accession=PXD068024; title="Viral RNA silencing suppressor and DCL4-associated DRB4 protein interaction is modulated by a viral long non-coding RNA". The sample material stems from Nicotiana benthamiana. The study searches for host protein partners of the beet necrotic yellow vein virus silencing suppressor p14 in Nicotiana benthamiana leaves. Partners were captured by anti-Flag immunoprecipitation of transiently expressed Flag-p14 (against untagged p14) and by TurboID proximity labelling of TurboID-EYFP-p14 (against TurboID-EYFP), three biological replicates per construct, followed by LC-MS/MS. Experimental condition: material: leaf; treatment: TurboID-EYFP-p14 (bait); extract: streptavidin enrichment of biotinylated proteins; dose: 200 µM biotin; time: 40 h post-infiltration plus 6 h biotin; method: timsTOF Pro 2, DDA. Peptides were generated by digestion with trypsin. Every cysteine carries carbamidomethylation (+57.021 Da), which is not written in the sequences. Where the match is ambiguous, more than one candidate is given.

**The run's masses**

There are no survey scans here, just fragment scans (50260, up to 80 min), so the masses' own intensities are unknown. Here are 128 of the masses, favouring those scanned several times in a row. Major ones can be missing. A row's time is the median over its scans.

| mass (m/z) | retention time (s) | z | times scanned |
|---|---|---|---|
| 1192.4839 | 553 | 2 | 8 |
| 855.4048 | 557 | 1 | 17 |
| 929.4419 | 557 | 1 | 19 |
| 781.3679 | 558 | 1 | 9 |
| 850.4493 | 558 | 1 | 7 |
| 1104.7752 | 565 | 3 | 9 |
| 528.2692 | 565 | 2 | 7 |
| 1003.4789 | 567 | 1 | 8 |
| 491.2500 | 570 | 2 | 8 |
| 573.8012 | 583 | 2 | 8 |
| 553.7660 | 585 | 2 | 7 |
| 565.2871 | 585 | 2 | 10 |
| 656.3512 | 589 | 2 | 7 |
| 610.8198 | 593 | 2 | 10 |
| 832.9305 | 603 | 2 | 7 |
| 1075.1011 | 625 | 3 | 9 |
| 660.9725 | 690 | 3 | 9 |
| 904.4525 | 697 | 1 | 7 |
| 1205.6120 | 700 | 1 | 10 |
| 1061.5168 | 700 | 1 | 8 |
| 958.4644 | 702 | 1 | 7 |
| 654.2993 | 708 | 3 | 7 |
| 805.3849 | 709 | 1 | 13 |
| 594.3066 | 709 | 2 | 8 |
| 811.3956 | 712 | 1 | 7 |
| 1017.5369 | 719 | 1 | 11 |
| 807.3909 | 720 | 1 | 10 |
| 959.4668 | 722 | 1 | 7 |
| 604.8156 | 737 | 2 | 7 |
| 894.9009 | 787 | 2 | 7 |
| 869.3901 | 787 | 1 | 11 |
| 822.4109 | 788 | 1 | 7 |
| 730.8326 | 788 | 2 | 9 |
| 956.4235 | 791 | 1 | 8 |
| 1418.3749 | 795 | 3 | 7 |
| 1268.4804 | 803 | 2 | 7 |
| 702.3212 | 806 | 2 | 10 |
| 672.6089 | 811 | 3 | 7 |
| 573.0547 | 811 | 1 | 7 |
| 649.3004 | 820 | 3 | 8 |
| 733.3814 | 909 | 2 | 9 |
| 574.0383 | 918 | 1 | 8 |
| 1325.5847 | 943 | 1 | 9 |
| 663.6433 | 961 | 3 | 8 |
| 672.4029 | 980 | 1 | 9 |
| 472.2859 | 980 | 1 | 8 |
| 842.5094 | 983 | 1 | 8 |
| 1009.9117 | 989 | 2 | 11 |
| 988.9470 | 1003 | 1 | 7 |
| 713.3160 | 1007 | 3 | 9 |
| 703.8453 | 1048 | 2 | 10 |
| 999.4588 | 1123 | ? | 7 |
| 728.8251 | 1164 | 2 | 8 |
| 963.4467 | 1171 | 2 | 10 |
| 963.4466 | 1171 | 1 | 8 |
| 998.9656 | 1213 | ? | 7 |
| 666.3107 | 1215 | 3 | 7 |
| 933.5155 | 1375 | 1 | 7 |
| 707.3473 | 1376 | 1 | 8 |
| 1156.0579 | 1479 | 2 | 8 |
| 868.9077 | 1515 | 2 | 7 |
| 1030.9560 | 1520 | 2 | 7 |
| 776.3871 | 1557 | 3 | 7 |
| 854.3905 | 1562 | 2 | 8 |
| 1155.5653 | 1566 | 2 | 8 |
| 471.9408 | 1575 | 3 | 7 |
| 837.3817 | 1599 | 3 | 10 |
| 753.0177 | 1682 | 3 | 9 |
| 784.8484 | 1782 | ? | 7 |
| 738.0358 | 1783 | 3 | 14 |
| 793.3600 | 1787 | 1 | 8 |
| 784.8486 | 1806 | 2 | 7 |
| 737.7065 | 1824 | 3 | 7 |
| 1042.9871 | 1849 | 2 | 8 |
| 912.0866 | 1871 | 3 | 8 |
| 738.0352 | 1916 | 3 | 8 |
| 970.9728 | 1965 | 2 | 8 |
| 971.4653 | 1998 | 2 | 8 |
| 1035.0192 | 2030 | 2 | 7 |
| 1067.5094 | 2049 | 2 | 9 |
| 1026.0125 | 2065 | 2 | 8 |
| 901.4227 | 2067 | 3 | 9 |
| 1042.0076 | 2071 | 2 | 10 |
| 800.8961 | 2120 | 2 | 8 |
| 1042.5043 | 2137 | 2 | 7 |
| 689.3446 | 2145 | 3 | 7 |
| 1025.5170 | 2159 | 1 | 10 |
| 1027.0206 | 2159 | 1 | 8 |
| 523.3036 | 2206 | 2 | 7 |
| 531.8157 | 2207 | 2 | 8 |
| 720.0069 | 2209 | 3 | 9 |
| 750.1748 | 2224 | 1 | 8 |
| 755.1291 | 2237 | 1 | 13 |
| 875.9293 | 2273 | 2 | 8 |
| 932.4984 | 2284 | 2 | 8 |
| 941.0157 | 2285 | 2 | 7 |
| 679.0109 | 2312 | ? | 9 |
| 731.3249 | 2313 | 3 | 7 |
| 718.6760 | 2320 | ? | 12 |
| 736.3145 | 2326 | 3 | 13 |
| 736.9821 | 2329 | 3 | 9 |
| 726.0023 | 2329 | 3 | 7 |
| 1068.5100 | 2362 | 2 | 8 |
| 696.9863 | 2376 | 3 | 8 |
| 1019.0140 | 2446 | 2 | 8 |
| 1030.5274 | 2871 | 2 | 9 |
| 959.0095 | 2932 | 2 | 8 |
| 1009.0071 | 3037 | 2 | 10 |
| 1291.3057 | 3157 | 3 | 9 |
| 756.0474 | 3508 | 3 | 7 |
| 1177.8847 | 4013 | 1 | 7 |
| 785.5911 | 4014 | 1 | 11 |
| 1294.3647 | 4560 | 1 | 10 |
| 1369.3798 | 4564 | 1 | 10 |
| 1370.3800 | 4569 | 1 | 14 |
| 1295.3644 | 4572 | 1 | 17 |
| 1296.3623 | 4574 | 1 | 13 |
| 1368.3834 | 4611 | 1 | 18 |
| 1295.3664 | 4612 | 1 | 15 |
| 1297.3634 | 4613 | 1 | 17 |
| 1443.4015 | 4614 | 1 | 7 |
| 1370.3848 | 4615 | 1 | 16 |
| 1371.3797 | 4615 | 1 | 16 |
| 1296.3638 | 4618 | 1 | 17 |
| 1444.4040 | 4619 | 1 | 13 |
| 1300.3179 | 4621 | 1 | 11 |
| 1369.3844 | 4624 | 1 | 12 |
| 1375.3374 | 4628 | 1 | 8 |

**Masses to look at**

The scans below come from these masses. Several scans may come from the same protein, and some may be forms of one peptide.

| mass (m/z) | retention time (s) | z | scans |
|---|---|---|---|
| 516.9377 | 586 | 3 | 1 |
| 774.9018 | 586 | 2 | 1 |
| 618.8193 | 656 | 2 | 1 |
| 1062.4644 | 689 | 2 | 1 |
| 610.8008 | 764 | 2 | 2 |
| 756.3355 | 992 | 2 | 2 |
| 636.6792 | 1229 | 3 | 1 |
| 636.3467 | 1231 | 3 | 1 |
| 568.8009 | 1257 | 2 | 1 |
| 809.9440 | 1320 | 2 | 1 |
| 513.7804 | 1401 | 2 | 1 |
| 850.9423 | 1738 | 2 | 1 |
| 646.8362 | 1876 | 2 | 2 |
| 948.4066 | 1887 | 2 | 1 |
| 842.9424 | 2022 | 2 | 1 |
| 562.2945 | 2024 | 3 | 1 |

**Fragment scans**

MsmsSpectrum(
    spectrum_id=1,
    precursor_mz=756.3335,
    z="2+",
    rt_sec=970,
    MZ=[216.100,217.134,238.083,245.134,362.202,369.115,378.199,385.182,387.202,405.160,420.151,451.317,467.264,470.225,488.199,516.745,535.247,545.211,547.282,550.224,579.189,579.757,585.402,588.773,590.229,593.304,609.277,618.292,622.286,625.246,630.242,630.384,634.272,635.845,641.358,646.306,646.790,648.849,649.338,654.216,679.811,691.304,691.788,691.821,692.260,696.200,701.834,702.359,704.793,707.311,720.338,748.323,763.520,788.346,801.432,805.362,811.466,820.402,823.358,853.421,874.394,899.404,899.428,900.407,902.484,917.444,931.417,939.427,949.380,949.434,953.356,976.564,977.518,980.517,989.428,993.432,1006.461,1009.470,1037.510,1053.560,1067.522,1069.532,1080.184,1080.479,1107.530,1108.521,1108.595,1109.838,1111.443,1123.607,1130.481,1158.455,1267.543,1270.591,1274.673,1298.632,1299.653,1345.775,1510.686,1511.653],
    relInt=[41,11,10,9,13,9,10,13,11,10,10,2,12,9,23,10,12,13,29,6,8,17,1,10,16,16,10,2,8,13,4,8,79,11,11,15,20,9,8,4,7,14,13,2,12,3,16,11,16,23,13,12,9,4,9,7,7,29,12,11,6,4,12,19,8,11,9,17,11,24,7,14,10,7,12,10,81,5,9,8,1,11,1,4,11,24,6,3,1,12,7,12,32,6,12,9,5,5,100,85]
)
Peaks accounted for: [(547.282, "y5"), (707.311, "y6 +C"), (820.402, "y7 +I"), (949.434, "y8 +E"), (1006.461, "y9 +G"), (1107.530, "y10 +T"), (1267.543, "y11 +C"), (634.272, "y11²⁺"), (245.134, "b2 +LM"), (405.160, "b3 +C"), (805.362, "b7"), (931.417, "y8-H2O"), (989.428, "y9-NH3"), (488.199, "b4-H2O"), (545.211, "b5-H2O"), (217.134, "a2")]
Matches:
* LMCTGEICTAAER	very high, 99%
Protein: Endoplasmic reticulum transmembrane protein (LOC104222288, A0A1U7VZM1, Nicotiana sylvestris)

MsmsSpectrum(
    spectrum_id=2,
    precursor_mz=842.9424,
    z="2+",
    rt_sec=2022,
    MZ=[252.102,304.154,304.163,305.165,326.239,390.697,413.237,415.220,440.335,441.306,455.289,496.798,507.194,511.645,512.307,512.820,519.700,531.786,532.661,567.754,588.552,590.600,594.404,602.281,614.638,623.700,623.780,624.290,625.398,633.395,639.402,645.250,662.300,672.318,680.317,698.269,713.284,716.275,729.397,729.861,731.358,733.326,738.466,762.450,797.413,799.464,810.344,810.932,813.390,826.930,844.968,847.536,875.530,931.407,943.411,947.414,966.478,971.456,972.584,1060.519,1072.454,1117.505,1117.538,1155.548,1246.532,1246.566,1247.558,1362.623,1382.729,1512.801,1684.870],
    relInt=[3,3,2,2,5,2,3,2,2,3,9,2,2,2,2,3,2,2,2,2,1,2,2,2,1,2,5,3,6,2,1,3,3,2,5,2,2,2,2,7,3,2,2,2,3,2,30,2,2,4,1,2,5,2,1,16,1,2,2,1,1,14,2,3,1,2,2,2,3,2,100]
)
Peaks accounted for: no assignments
Matches: unidentified

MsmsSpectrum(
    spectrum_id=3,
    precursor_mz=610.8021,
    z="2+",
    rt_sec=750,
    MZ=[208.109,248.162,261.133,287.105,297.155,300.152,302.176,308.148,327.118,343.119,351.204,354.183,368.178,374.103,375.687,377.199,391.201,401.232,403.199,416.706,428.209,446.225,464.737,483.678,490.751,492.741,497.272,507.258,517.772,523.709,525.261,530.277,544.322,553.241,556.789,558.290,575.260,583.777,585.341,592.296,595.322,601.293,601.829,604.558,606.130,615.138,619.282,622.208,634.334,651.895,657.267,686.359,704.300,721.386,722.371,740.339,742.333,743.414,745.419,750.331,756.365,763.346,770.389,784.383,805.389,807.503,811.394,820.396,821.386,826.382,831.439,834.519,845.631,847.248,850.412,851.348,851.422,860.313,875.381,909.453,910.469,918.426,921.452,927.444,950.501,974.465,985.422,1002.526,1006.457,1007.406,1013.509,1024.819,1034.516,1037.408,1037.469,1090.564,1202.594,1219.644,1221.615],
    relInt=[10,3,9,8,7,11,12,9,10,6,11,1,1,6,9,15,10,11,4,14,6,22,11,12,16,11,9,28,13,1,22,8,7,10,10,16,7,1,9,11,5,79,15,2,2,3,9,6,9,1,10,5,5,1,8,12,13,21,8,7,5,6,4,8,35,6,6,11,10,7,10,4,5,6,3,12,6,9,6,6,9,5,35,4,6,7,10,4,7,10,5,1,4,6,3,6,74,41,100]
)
Peaks accounted for: [(377.199, "y3 +TEK"), (634.334, "y6 +SGL"), (721.386, "y7 +S"), (850.412, "y8 +E"), (921.452, "y9 +A"), (1034.516, "y10 +L"), (517.772, "y10²⁺"), (300.152, "b3 +ADL"), (530.277, "y5-NH3"), (416.706, "y8-H2O²⁺"), (826.382, "b9-H2O"), (927.444, "b10-H2O")]
Matches:
* ADLAESSGLTEK	moderate, 70%
Protein: Uncharacterized protein LOC104221429 isoform X1 (LOC104221429, A0A1U7W0S4, Nicotiana sylvestris), if the peptide is right

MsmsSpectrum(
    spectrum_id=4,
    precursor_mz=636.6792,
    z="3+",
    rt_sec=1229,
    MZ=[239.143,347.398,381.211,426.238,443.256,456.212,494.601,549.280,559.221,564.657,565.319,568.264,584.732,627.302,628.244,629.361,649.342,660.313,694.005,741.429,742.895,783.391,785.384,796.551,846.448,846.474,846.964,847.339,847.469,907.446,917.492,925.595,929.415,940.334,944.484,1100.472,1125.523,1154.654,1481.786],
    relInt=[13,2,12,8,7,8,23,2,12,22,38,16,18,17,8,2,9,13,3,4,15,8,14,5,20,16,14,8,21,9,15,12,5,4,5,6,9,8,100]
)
Peaks accounted for: [(796.551, "y7"), (925.595, "y8 +E"), (1154.654, "y10 +ND"), (1481.786, "y13 +PET"), (846.474, "y15²⁺ +PI"), (564.657, "y15³⁺"), (426.238, "b4")]
Matches:
* SQPIPETNDEPVKVVVR via the M+1 peak	moderate, 80%
Protein: Protein disulfide-isomerase (LOC104225536, A0A1U7WEI8, Nicotiana sylvestris), if the peptide is right

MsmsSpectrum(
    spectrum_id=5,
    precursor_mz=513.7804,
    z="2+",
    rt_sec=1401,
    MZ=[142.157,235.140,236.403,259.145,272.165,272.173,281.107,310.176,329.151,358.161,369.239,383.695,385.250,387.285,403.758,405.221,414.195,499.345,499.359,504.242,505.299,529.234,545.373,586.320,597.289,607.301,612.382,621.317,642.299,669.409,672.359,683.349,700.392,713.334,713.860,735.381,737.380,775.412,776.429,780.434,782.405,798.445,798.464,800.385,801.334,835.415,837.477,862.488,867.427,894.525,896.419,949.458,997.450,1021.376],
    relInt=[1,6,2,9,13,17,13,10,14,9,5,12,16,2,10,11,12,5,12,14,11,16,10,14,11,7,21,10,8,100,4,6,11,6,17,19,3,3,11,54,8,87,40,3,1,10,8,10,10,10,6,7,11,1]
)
Peaks accounted for: [(272.173, "y2 +PR"), (385.250, "y3 +L"), (612.382, "y5 +NI"), (669.409, "y6 +G"), (798.445, "y7 +E"), (358.161, "b3 +DIE"), (529.234, "b5 +GN"), (642.299, "b6 +I"), (780.434, "y7-H2O"), (737.380, "b7-H2O"), (835.415, "b8-NH3"), (414.195, "internal IEGN")]
Matches:
* DIEGNILPR	very high, 99%
Protein: Cellulose synthase (LOC104231505, A0A1U7WSB3, Nicotiana sylvestris)

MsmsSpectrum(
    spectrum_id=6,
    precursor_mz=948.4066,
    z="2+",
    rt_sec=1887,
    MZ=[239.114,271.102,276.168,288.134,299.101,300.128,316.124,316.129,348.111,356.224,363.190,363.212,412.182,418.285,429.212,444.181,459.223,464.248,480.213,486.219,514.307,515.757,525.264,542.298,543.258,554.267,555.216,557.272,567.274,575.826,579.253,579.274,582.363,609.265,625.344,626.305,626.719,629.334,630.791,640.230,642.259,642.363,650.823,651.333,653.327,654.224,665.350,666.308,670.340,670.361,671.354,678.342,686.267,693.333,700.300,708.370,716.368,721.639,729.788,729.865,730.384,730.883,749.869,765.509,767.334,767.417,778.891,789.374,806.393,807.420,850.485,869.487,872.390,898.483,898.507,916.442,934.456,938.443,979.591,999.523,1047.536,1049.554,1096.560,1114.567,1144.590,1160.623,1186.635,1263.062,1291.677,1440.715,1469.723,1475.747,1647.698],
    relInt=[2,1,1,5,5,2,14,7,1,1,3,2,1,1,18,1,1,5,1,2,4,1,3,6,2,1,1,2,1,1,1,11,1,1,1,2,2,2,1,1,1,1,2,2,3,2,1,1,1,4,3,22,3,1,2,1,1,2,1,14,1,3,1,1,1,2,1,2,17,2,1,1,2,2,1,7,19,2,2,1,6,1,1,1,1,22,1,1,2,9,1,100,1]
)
Peaks accounted for: no assignments
Matches: no confident match

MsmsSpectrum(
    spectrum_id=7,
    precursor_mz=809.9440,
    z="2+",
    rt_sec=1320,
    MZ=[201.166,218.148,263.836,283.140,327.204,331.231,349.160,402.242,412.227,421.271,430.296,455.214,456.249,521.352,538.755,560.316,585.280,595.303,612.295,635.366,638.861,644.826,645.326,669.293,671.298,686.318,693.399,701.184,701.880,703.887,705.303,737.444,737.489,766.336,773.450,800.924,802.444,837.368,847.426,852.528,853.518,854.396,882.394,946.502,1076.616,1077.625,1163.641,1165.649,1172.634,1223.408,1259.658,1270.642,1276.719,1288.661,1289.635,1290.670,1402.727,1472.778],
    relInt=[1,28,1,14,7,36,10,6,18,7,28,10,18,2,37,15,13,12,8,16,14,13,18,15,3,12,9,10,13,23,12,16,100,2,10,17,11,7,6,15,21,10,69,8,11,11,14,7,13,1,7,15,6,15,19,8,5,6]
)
Peaks accounted for: [(218.148, "y2 +AK"), (331.231, "y3 +L"), (430.296, "y4 +V"), (737.489, "y7 +PPI"), (852.528, "y8 +D"), (1076.616, "y10 +SH"), (1163.641, "y11 +S"), (1276.719, "y12 +L"), (638.861, "y12²⁺"), (456.249, "b5"), (882.394, "b9"), (538.755, "b11²⁺ +PP"), (595.303, "b12²⁺ +I"), (1288.661, "b13 +V"), (644.826, "b13²⁺"), (1472.778, "b15 +LA"), (612.295, "b7-H2O"), (1270.642, "b13-H2O"), (854.396, "a9"), (800.924, "precursor-H2O²⁺"), (645.326, "b13²⁺ M+1"), (1077.625, "y10 M+1")]
Matches:
* AAAELSSHDPPIVLAK	very high, 99%
Protein: Protein disulfide-isomerase (LOC104225536, A0A1U7WEI8, Nicotiana sylvestris)

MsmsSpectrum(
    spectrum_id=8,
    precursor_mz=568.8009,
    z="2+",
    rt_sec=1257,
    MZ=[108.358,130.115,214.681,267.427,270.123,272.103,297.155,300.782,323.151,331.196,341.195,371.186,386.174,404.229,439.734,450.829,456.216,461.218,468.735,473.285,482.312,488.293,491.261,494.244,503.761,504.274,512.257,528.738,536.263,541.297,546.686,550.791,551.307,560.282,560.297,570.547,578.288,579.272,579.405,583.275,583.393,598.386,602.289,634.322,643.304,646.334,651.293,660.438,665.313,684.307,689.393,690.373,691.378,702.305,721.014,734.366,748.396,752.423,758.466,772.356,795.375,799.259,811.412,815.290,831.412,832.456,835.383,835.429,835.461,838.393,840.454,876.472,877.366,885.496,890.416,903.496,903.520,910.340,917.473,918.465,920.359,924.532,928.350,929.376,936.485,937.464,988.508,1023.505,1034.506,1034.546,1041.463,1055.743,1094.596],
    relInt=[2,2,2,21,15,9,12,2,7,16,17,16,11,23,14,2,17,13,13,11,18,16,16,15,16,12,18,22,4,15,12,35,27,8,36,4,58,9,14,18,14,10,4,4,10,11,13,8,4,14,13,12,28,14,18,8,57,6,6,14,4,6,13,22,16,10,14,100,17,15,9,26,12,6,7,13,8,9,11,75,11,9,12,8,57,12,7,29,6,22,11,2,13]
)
Peaks accounted for: [(404.229, "y3 +WAK"), (491.261, "y4 +S"), (578.288, "y5 +S"), (691.378, "y6 +I"), (748.396, "y7 +G"), (835.429, "y8 +S"), (936.485, "y9 +T"), (468.735, "y9²⁺"), (1023.505, "y10 +S"), (512.257, "y10²⁺"), (646.334, "b7"), (918.465, "y9-H2O"), (371.186, "b4-H2O"), (541.297, "b6-H2O"), (560.282, "precursor-NH3²⁺")]
Matches:
* LSTSGISSWAK	very high, 99%
Protein: Phosphatidylinositol 3,4,5-trisphosphate 3-phosphatase and dual-specificity protein phosphatase PTEN-like (LOC104210235, A0A1U7UMI0, Nicotiana sylvestris)

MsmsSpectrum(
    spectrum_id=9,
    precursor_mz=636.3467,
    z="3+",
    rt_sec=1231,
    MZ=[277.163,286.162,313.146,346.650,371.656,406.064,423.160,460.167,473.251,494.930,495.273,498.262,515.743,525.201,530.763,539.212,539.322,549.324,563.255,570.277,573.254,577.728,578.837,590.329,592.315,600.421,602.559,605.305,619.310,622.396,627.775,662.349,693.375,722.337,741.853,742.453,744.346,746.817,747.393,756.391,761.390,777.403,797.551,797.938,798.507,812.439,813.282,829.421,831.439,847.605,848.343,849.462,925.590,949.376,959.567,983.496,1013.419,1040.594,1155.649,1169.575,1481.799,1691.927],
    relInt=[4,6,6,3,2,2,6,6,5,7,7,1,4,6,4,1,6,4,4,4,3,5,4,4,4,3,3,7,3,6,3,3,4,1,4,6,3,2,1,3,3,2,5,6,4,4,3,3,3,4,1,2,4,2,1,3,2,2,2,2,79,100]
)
Peaks accounted for: [(600.421, "y5"), (925.590, "y8 +EPV"), (1040.594, "y9 +D"), (1481.799, "y13"), (797.938, "y14²⁺ +I"), (1691.927, "y15 +P"), (313.146, "b3 +SQP"), (460.167, "internal ETND")]
Matches:
* SQPIPETNDEPVKVVVR	high, 90%
Protein: Protein disulfide-isomerase (LOC104225536, A0A1U7WEI8, Nicotiana sylvestris)

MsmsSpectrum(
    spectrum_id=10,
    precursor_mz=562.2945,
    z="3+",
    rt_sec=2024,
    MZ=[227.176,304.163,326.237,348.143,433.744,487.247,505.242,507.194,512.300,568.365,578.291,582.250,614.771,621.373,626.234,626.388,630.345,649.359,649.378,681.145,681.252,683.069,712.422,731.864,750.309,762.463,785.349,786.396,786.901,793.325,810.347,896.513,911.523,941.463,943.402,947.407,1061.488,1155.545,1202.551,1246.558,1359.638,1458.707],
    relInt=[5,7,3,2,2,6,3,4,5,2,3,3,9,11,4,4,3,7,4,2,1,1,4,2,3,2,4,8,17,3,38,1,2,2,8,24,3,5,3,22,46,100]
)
Peaks accounted for: [(304.163, "y2 +ER"), (582.250, "y4 +YD"), (810.347, "y6 +PM"), (947.407, "y7 +H"), (1246.558, "y10 +EGL"), (1359.638, "y11 +I"), (1458.707, "y12 +V"), (786.396, "y13²⁺ +L"), (227.176, "b2 +IL"), (568.365, "b5 +VIE"), (348.143, "y5-H2O²⁺"), (793.325, "y6-NH3"), (614.771, "y10-H2O²⁺"), (507.194, "internal PMYD")]
Matches:
* ILVIEGLHPMYDER	high, 95%
Protein: Phosphoribulokinase (LOC107761746, A0A1S3X711, Nicotiana tabacum)

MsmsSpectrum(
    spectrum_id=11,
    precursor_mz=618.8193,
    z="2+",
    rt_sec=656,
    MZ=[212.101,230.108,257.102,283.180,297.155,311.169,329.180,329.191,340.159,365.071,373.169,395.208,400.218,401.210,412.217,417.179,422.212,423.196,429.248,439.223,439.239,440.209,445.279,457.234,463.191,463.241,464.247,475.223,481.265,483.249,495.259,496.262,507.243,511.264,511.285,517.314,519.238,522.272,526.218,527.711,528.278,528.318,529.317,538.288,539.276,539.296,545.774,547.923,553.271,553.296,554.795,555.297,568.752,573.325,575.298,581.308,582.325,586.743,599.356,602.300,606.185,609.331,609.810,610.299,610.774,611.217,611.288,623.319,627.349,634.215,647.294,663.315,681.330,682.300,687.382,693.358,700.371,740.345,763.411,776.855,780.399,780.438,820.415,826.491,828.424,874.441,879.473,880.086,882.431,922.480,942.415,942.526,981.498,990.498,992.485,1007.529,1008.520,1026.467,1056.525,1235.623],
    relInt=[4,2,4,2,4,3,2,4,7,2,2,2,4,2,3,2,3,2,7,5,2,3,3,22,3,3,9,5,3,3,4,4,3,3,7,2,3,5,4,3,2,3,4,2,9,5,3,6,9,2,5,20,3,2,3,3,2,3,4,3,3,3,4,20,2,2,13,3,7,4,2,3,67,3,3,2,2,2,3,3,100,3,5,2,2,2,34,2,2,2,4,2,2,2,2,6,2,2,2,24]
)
Peaks accounted for: [(553.271, "y4"), (610.299, "y5 +G"), (681.330, "y6 +A"), (780.399, "y7 +V"), (879.473, "y8 +V"), (1007.529, "y9 +Q"), (554.795, "y10²⁺ +T"), (457.234, "b5"), (627.349, "b7 +VA"), (663.315, "y6-H2O"), (990.498, "y9-NH3"), (495.259, "y9-H2O²⁺"), (581.308, "y11-H2O²⁺"), (212.101, "b3-H2O"), (340.159, "b4-H2O"), (439.223, "b5-H2O"), (440.209, "b5-NH3"), (538.288, "b6-H2O"), (539.276, "b6-NH3"), (609.331, "b7-H2O"), (882.431, "b10-NH3"), (429.248, "a5"), (599.356, "a7"), (609.810, "precursor-H2O²⁺"), (329.180, "internal TQV"), (400.218, "internal ATQV")]
Matches:
* GATQVVAGTNYR	very high, 99%
Protein: Cysteine proteinase inhibitor 5 (LOC104244354, A0A1U7YFQ6, Nicotiana sylvestris)

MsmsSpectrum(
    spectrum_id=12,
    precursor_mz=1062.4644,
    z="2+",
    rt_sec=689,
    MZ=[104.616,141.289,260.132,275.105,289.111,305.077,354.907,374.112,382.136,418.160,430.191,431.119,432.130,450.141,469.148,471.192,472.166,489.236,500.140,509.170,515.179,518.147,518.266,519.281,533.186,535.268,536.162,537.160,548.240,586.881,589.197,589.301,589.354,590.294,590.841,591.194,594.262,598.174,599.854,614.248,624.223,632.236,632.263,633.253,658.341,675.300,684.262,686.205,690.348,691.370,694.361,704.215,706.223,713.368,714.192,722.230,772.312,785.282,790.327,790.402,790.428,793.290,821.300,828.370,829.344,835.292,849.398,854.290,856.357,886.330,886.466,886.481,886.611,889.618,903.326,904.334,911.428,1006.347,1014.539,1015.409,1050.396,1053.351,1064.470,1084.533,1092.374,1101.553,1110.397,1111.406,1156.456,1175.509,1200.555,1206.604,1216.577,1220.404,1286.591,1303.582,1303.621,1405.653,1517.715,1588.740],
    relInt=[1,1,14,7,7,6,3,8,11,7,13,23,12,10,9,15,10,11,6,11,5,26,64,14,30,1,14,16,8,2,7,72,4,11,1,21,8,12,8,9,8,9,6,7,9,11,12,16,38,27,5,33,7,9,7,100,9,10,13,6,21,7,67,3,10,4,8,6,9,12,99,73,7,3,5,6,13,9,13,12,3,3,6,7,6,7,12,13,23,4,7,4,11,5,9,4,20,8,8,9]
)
Peaks accounted for: [(518.266, "y5"), (589.301, "y6 +A"), (690.348, "y7 +T"), (886.481, "y9 +PV"), (1014.539, "y10 +Q"), (1101.553, "y11 +S"), (1216.577, "y12 +D"), (1303.621, "y13 +S"), (1517.715, "y15 +DV"), (1588.740, "y16 +A"), (305.077, "b2 +[+42.0106]-M[+15.9949]D"), (536.162, "b5 +SGS"), (722.230, "b7 +AD"), (821.300, "b8 +V"), (1110.397, "b11 +SDS"), (1084.533, "y11-NH3"), (1286.591, "y13-NH3"), (431.119, "b4-H2O"), (472.166, "b5-CH4SO"), (518.147, "b5-H2O"), (589.197, "b6-H2O"), (704.215, "b7-H2O"), (1092.374, "b11-H2O"), (1111.406, "b11 M+1")]
Matches:
* [+42.0106]-M[+15.9949]DSGSADVSDSQPVTASNAAR	very high, 99%
Protein: Phosphatidylinositol 3,4,5-trisphosphate 3-phosphatase and dual-specificity protein phosphatase PTEN-like (LOC104210235, A0A1U7UMI0, Nicotiana sylvestris)

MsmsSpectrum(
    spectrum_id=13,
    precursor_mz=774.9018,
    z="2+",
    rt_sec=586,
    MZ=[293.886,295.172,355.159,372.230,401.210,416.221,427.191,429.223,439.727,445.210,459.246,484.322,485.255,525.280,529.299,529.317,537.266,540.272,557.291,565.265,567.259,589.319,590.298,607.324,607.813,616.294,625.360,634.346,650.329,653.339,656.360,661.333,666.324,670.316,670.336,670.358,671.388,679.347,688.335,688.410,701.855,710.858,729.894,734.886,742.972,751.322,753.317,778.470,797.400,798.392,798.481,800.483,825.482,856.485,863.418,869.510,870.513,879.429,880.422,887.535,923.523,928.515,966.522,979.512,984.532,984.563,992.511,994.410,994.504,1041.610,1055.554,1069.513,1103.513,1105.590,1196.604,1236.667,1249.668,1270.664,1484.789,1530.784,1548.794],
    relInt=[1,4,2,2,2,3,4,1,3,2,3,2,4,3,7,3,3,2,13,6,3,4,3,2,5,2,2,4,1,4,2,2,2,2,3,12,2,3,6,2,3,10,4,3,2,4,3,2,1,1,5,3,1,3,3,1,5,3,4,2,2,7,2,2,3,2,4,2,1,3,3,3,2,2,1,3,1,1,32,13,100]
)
Peaks accounted for: [(565.265, "y5"), (751.322, "y7 +AD"), (879.429, "y8 +K"), (992.511, "y9 +L"), (1105.590, "y10 +L"), (710.858, "y13²⁺ +GEE"), (557.291, "b5"), (798.481, "b7 +LK"), (869.510, "b8 +A"), (984.532, "b9 +D"), (666.324, "b12²⁺ +EM[+15.9949]A"), (701.855, "b13²⁺ +A"), (616.294, "y6-CH4SO"), (928.515, "y9-CH4SO"), (540.272, "b5-NH3"), (653.339, "b6-NH3"), (966.522, "b9-H2O"), (529.299, "a5"), (1548.794, "precursor")]
Matches:
* KGEELLKADEM[+15.9949]AAK	very high, 99%
Protein: Remorin-like (LOC104240861, A0A1U7XWR5, Nicotiana sylvestris)

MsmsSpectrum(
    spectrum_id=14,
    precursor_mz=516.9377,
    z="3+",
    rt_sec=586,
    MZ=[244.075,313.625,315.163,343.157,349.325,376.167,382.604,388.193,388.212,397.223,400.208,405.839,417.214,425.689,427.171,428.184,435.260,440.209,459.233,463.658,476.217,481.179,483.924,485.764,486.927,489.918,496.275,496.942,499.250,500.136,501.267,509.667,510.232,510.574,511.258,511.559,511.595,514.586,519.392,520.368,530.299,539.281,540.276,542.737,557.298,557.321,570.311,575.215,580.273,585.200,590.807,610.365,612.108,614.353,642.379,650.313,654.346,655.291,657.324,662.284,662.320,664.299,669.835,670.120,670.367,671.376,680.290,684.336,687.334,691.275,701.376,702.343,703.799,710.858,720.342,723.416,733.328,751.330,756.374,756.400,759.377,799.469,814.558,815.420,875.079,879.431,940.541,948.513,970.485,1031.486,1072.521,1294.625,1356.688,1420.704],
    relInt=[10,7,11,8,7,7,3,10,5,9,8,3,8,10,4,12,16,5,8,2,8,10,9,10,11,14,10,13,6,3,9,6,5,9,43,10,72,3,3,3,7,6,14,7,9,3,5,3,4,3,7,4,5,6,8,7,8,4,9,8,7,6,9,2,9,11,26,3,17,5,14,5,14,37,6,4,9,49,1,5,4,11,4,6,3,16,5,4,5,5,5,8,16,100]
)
Same neutral mass as scan 13, in a different charge state and at about the same time. Recurring here: that scan's b5, y7, y8 and y13²⁺.
Peaks accounted for: [(680.290, "y6"), (751.330, "y7 +A"), (376.167, "y7²⁺"), (879.431, "y8 +K"), (440.209, "y8²⁺"), (1420.704, "y13"), (710.858, "y13²⁺"), (315.163, "b3 +KGE"), (557.298, "b5 +EL"), (670.367, "b6 +L"), (435.260, "b8²⁺ +KA"), (501.267, "y5-CH4SO"), (662.284, "y6-H2O"), (687.334, "y7-CH4SO"), (733.328, "y7-H2O"), (702.343, "y13-NH3²⁺"), (539.281, "b5-H2O"), (540.276, "b5-NH3"), (657.324, "b12-H2O²⁺"), (642.379, "a6"), (511.258, "precursor-NH3³⁺"), (511.595, "precursor-NH3³⁺ M+1")]
Matches:
* KGEELLKADEM[+15.9949]AAK	high, 90%
Protein: Remorin-like (LOC104240861, A0A1U7XWR5, Nicotiana sylvestris)

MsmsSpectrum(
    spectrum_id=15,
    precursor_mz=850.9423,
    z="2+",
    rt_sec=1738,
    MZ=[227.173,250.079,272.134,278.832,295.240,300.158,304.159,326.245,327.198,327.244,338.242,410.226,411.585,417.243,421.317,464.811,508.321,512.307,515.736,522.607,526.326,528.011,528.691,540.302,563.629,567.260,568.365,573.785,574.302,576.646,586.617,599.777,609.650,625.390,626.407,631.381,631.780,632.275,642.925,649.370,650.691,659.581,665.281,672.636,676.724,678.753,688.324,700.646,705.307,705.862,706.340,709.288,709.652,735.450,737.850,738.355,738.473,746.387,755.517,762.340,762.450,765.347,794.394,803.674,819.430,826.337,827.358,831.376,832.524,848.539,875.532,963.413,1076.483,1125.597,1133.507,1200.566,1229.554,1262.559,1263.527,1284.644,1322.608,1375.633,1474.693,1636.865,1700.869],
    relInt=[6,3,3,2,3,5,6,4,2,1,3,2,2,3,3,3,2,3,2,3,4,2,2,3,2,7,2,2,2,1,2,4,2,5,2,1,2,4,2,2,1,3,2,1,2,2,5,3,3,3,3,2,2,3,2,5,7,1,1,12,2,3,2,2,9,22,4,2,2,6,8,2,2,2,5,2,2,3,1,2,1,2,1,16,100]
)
Against scan 10, the neutral mass is about 16.01 Da heavier. Recurring here: that scan's b2, b5 and y2. Moved by the same mass: that scan's y6 to 826.337, y7 to 963.413, y10 to 1262.559, y11 to 1375.633, y12 to 1474.693.
Peaks accounted for: [(304.159, "y2 +ER"), (826.337, "y6"), (963.413, "y7 +H"), (1076.483, "y8 +L"), (1133.507, "y9 +G"), (567.260, "y9²⁺"), (1262.559, "y10 +E"), (631.780, "y10²⁺"), (1375.633, "y11 +I"), (688.324, "y11²⁺"), (1474.693, "y12 +V"), (737.850, "y12²⁺"), (794.394, "y13²⁺ +L"), (227.173, "b2 +IL"), (326.245, "b3 +V"), (568.365, "b5 +IE"), (625.390, "b6 +G"), (738.473, "b7 +L"), (875.532, "b8 +H"), (762.340, "y6-CH4SO"), (599.777, "y10-CH4SO²⁺"), (421.317, "b4-H2O"), (1700.869, "precursor")]
Matches:
* ILVIEGLHPM[+15.9949]YDER	very high, 99%
Protein: Phosphoribulokinase (LOC107761746, A0A1S3X711, Nicotiana tabacum)

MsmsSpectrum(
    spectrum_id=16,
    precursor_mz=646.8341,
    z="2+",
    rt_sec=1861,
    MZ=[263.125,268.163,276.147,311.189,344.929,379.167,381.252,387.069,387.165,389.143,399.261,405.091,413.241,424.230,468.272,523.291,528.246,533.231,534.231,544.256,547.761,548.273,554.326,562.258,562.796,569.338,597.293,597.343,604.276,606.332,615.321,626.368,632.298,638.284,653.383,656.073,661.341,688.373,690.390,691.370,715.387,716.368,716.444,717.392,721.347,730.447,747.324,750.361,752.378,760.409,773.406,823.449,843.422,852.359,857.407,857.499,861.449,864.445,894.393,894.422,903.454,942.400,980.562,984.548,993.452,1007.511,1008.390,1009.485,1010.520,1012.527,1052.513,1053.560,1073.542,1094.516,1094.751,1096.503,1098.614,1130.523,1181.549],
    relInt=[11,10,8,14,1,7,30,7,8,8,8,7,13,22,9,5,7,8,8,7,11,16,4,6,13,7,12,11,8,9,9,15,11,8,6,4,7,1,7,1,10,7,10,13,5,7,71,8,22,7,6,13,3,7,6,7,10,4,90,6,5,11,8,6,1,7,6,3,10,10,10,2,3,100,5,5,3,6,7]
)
Peaks accounted for: [(533.231, "y4"), (632.298, "y5 +V"), (747.324, "y6 +D"), (894.393, "y7 +F"), (1094.516, "y9 +SI"), (547.761, "y9²⁺"), (597.293, "y10²⁺ +V"), (399.261, "b4"), (387.165, "y3-NH3"), (268.163, "b3-H2O"), (381.252, "b4-H2O")]
Matches:
* VVSIFDVENDR	high, 90%
Protein: Transcriptional corepressor LEUNIG (LOC104212582, A0A1U7V1C4, Nicotiana sylvestris)

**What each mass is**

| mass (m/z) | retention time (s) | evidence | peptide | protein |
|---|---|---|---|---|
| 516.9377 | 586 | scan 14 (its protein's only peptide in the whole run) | KGEELLKADEM[+15.9949]AAK | Remorin-like (A0A1U7XWR5) (rests on one peptide) |
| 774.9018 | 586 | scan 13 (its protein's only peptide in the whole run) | KGEELLKADEM[+15.9949]AAK | Remorin-like (A0A1U7XWR5) (rests on one peptide) |
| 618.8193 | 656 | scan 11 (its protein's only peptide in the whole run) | GATQVVAGTNYR | Cysteine proteinase inhibitor 5 (A0A1U7YFQ6) (rests on one peptide) |
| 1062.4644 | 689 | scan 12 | [+42.0106]-M[+15.9949]DSGSADVSDSQPVTASNAAR | Phosphatidylinositol 3,4,5-trisphosphate 3-phosphatase and dual-specificity protein phosphatase PTEN-like (A0A1U7UMI0) |
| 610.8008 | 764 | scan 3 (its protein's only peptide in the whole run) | ADLAESSGLTEK (uncertain) | Uncharacterized protein LOC104221429 isoform X1 (A0A1U7W0S4), if the peptide is right (rests on one peptide) |
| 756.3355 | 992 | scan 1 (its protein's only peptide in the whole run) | LMCTGEICTAAER | Endoplasmic reticulum transmembrane protein (A0A1U7VZM1) (rests on one peptide) |
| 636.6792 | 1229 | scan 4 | SQPIPETNDEPVKVVVR via the M+1 peak (uncertain) | Protein disulfide-isomerase (A0A1U7WEI8), if the peptide is right |
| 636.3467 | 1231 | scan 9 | SQPIPETNDEPVKVVVR | Protein disulfide-isomerase (A0A1U7WEI8) |
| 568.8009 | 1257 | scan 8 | LSTSGISSWAK | Phosphatidylinositol 3,4,5-trisphosphate 3-phosphatase and dual-specificity protein phosphatase PTEN-like (A0A1U7UMI0) |
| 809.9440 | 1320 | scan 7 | AAAELSSHDPPIVLAK | Protein disulfide-isomerase (A0A1U7WEI8) |
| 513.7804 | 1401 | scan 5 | DIEGNILPR | Cellulose synthase (A0A1U7WSB3) |
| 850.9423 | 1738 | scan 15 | ILVIEGLHPM[+15.9949]YDER | Phosphoribulokinase (A0A1S3X711) |
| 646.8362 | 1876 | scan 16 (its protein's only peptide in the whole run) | VVSIFDVENDR | Transcriptional corepressor LEUNIG (A0A1U7V1C4) (rests on one peptide) |
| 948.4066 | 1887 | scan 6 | no label | - |
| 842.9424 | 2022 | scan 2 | no label | - |
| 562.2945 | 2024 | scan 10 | ILVIEGLHPMYDER | Phosphoribulokinase (A0A1S3X711) |

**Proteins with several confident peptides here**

- Scans 7 and 9: 2 peptides of Protein disulfide-isomerase (LOC104225536, A0A1U7WEI8, Nicotiana sylvestris). These scans cover residues 85-100 and 376-392 of its 510 residues. Scan 4 may belong here too.
- Scans 8 and 12: 2 peptides of Phosphatidylinositol 3,4,5-trisphosphate 3-phosphatase and dual-specificity protein phosphatase PTEN-like (LOC104210235, A0A1U7UMI0, Nicotiana sylvestris). These scans cover residues 1-21 and 40-50 of its 616 residues.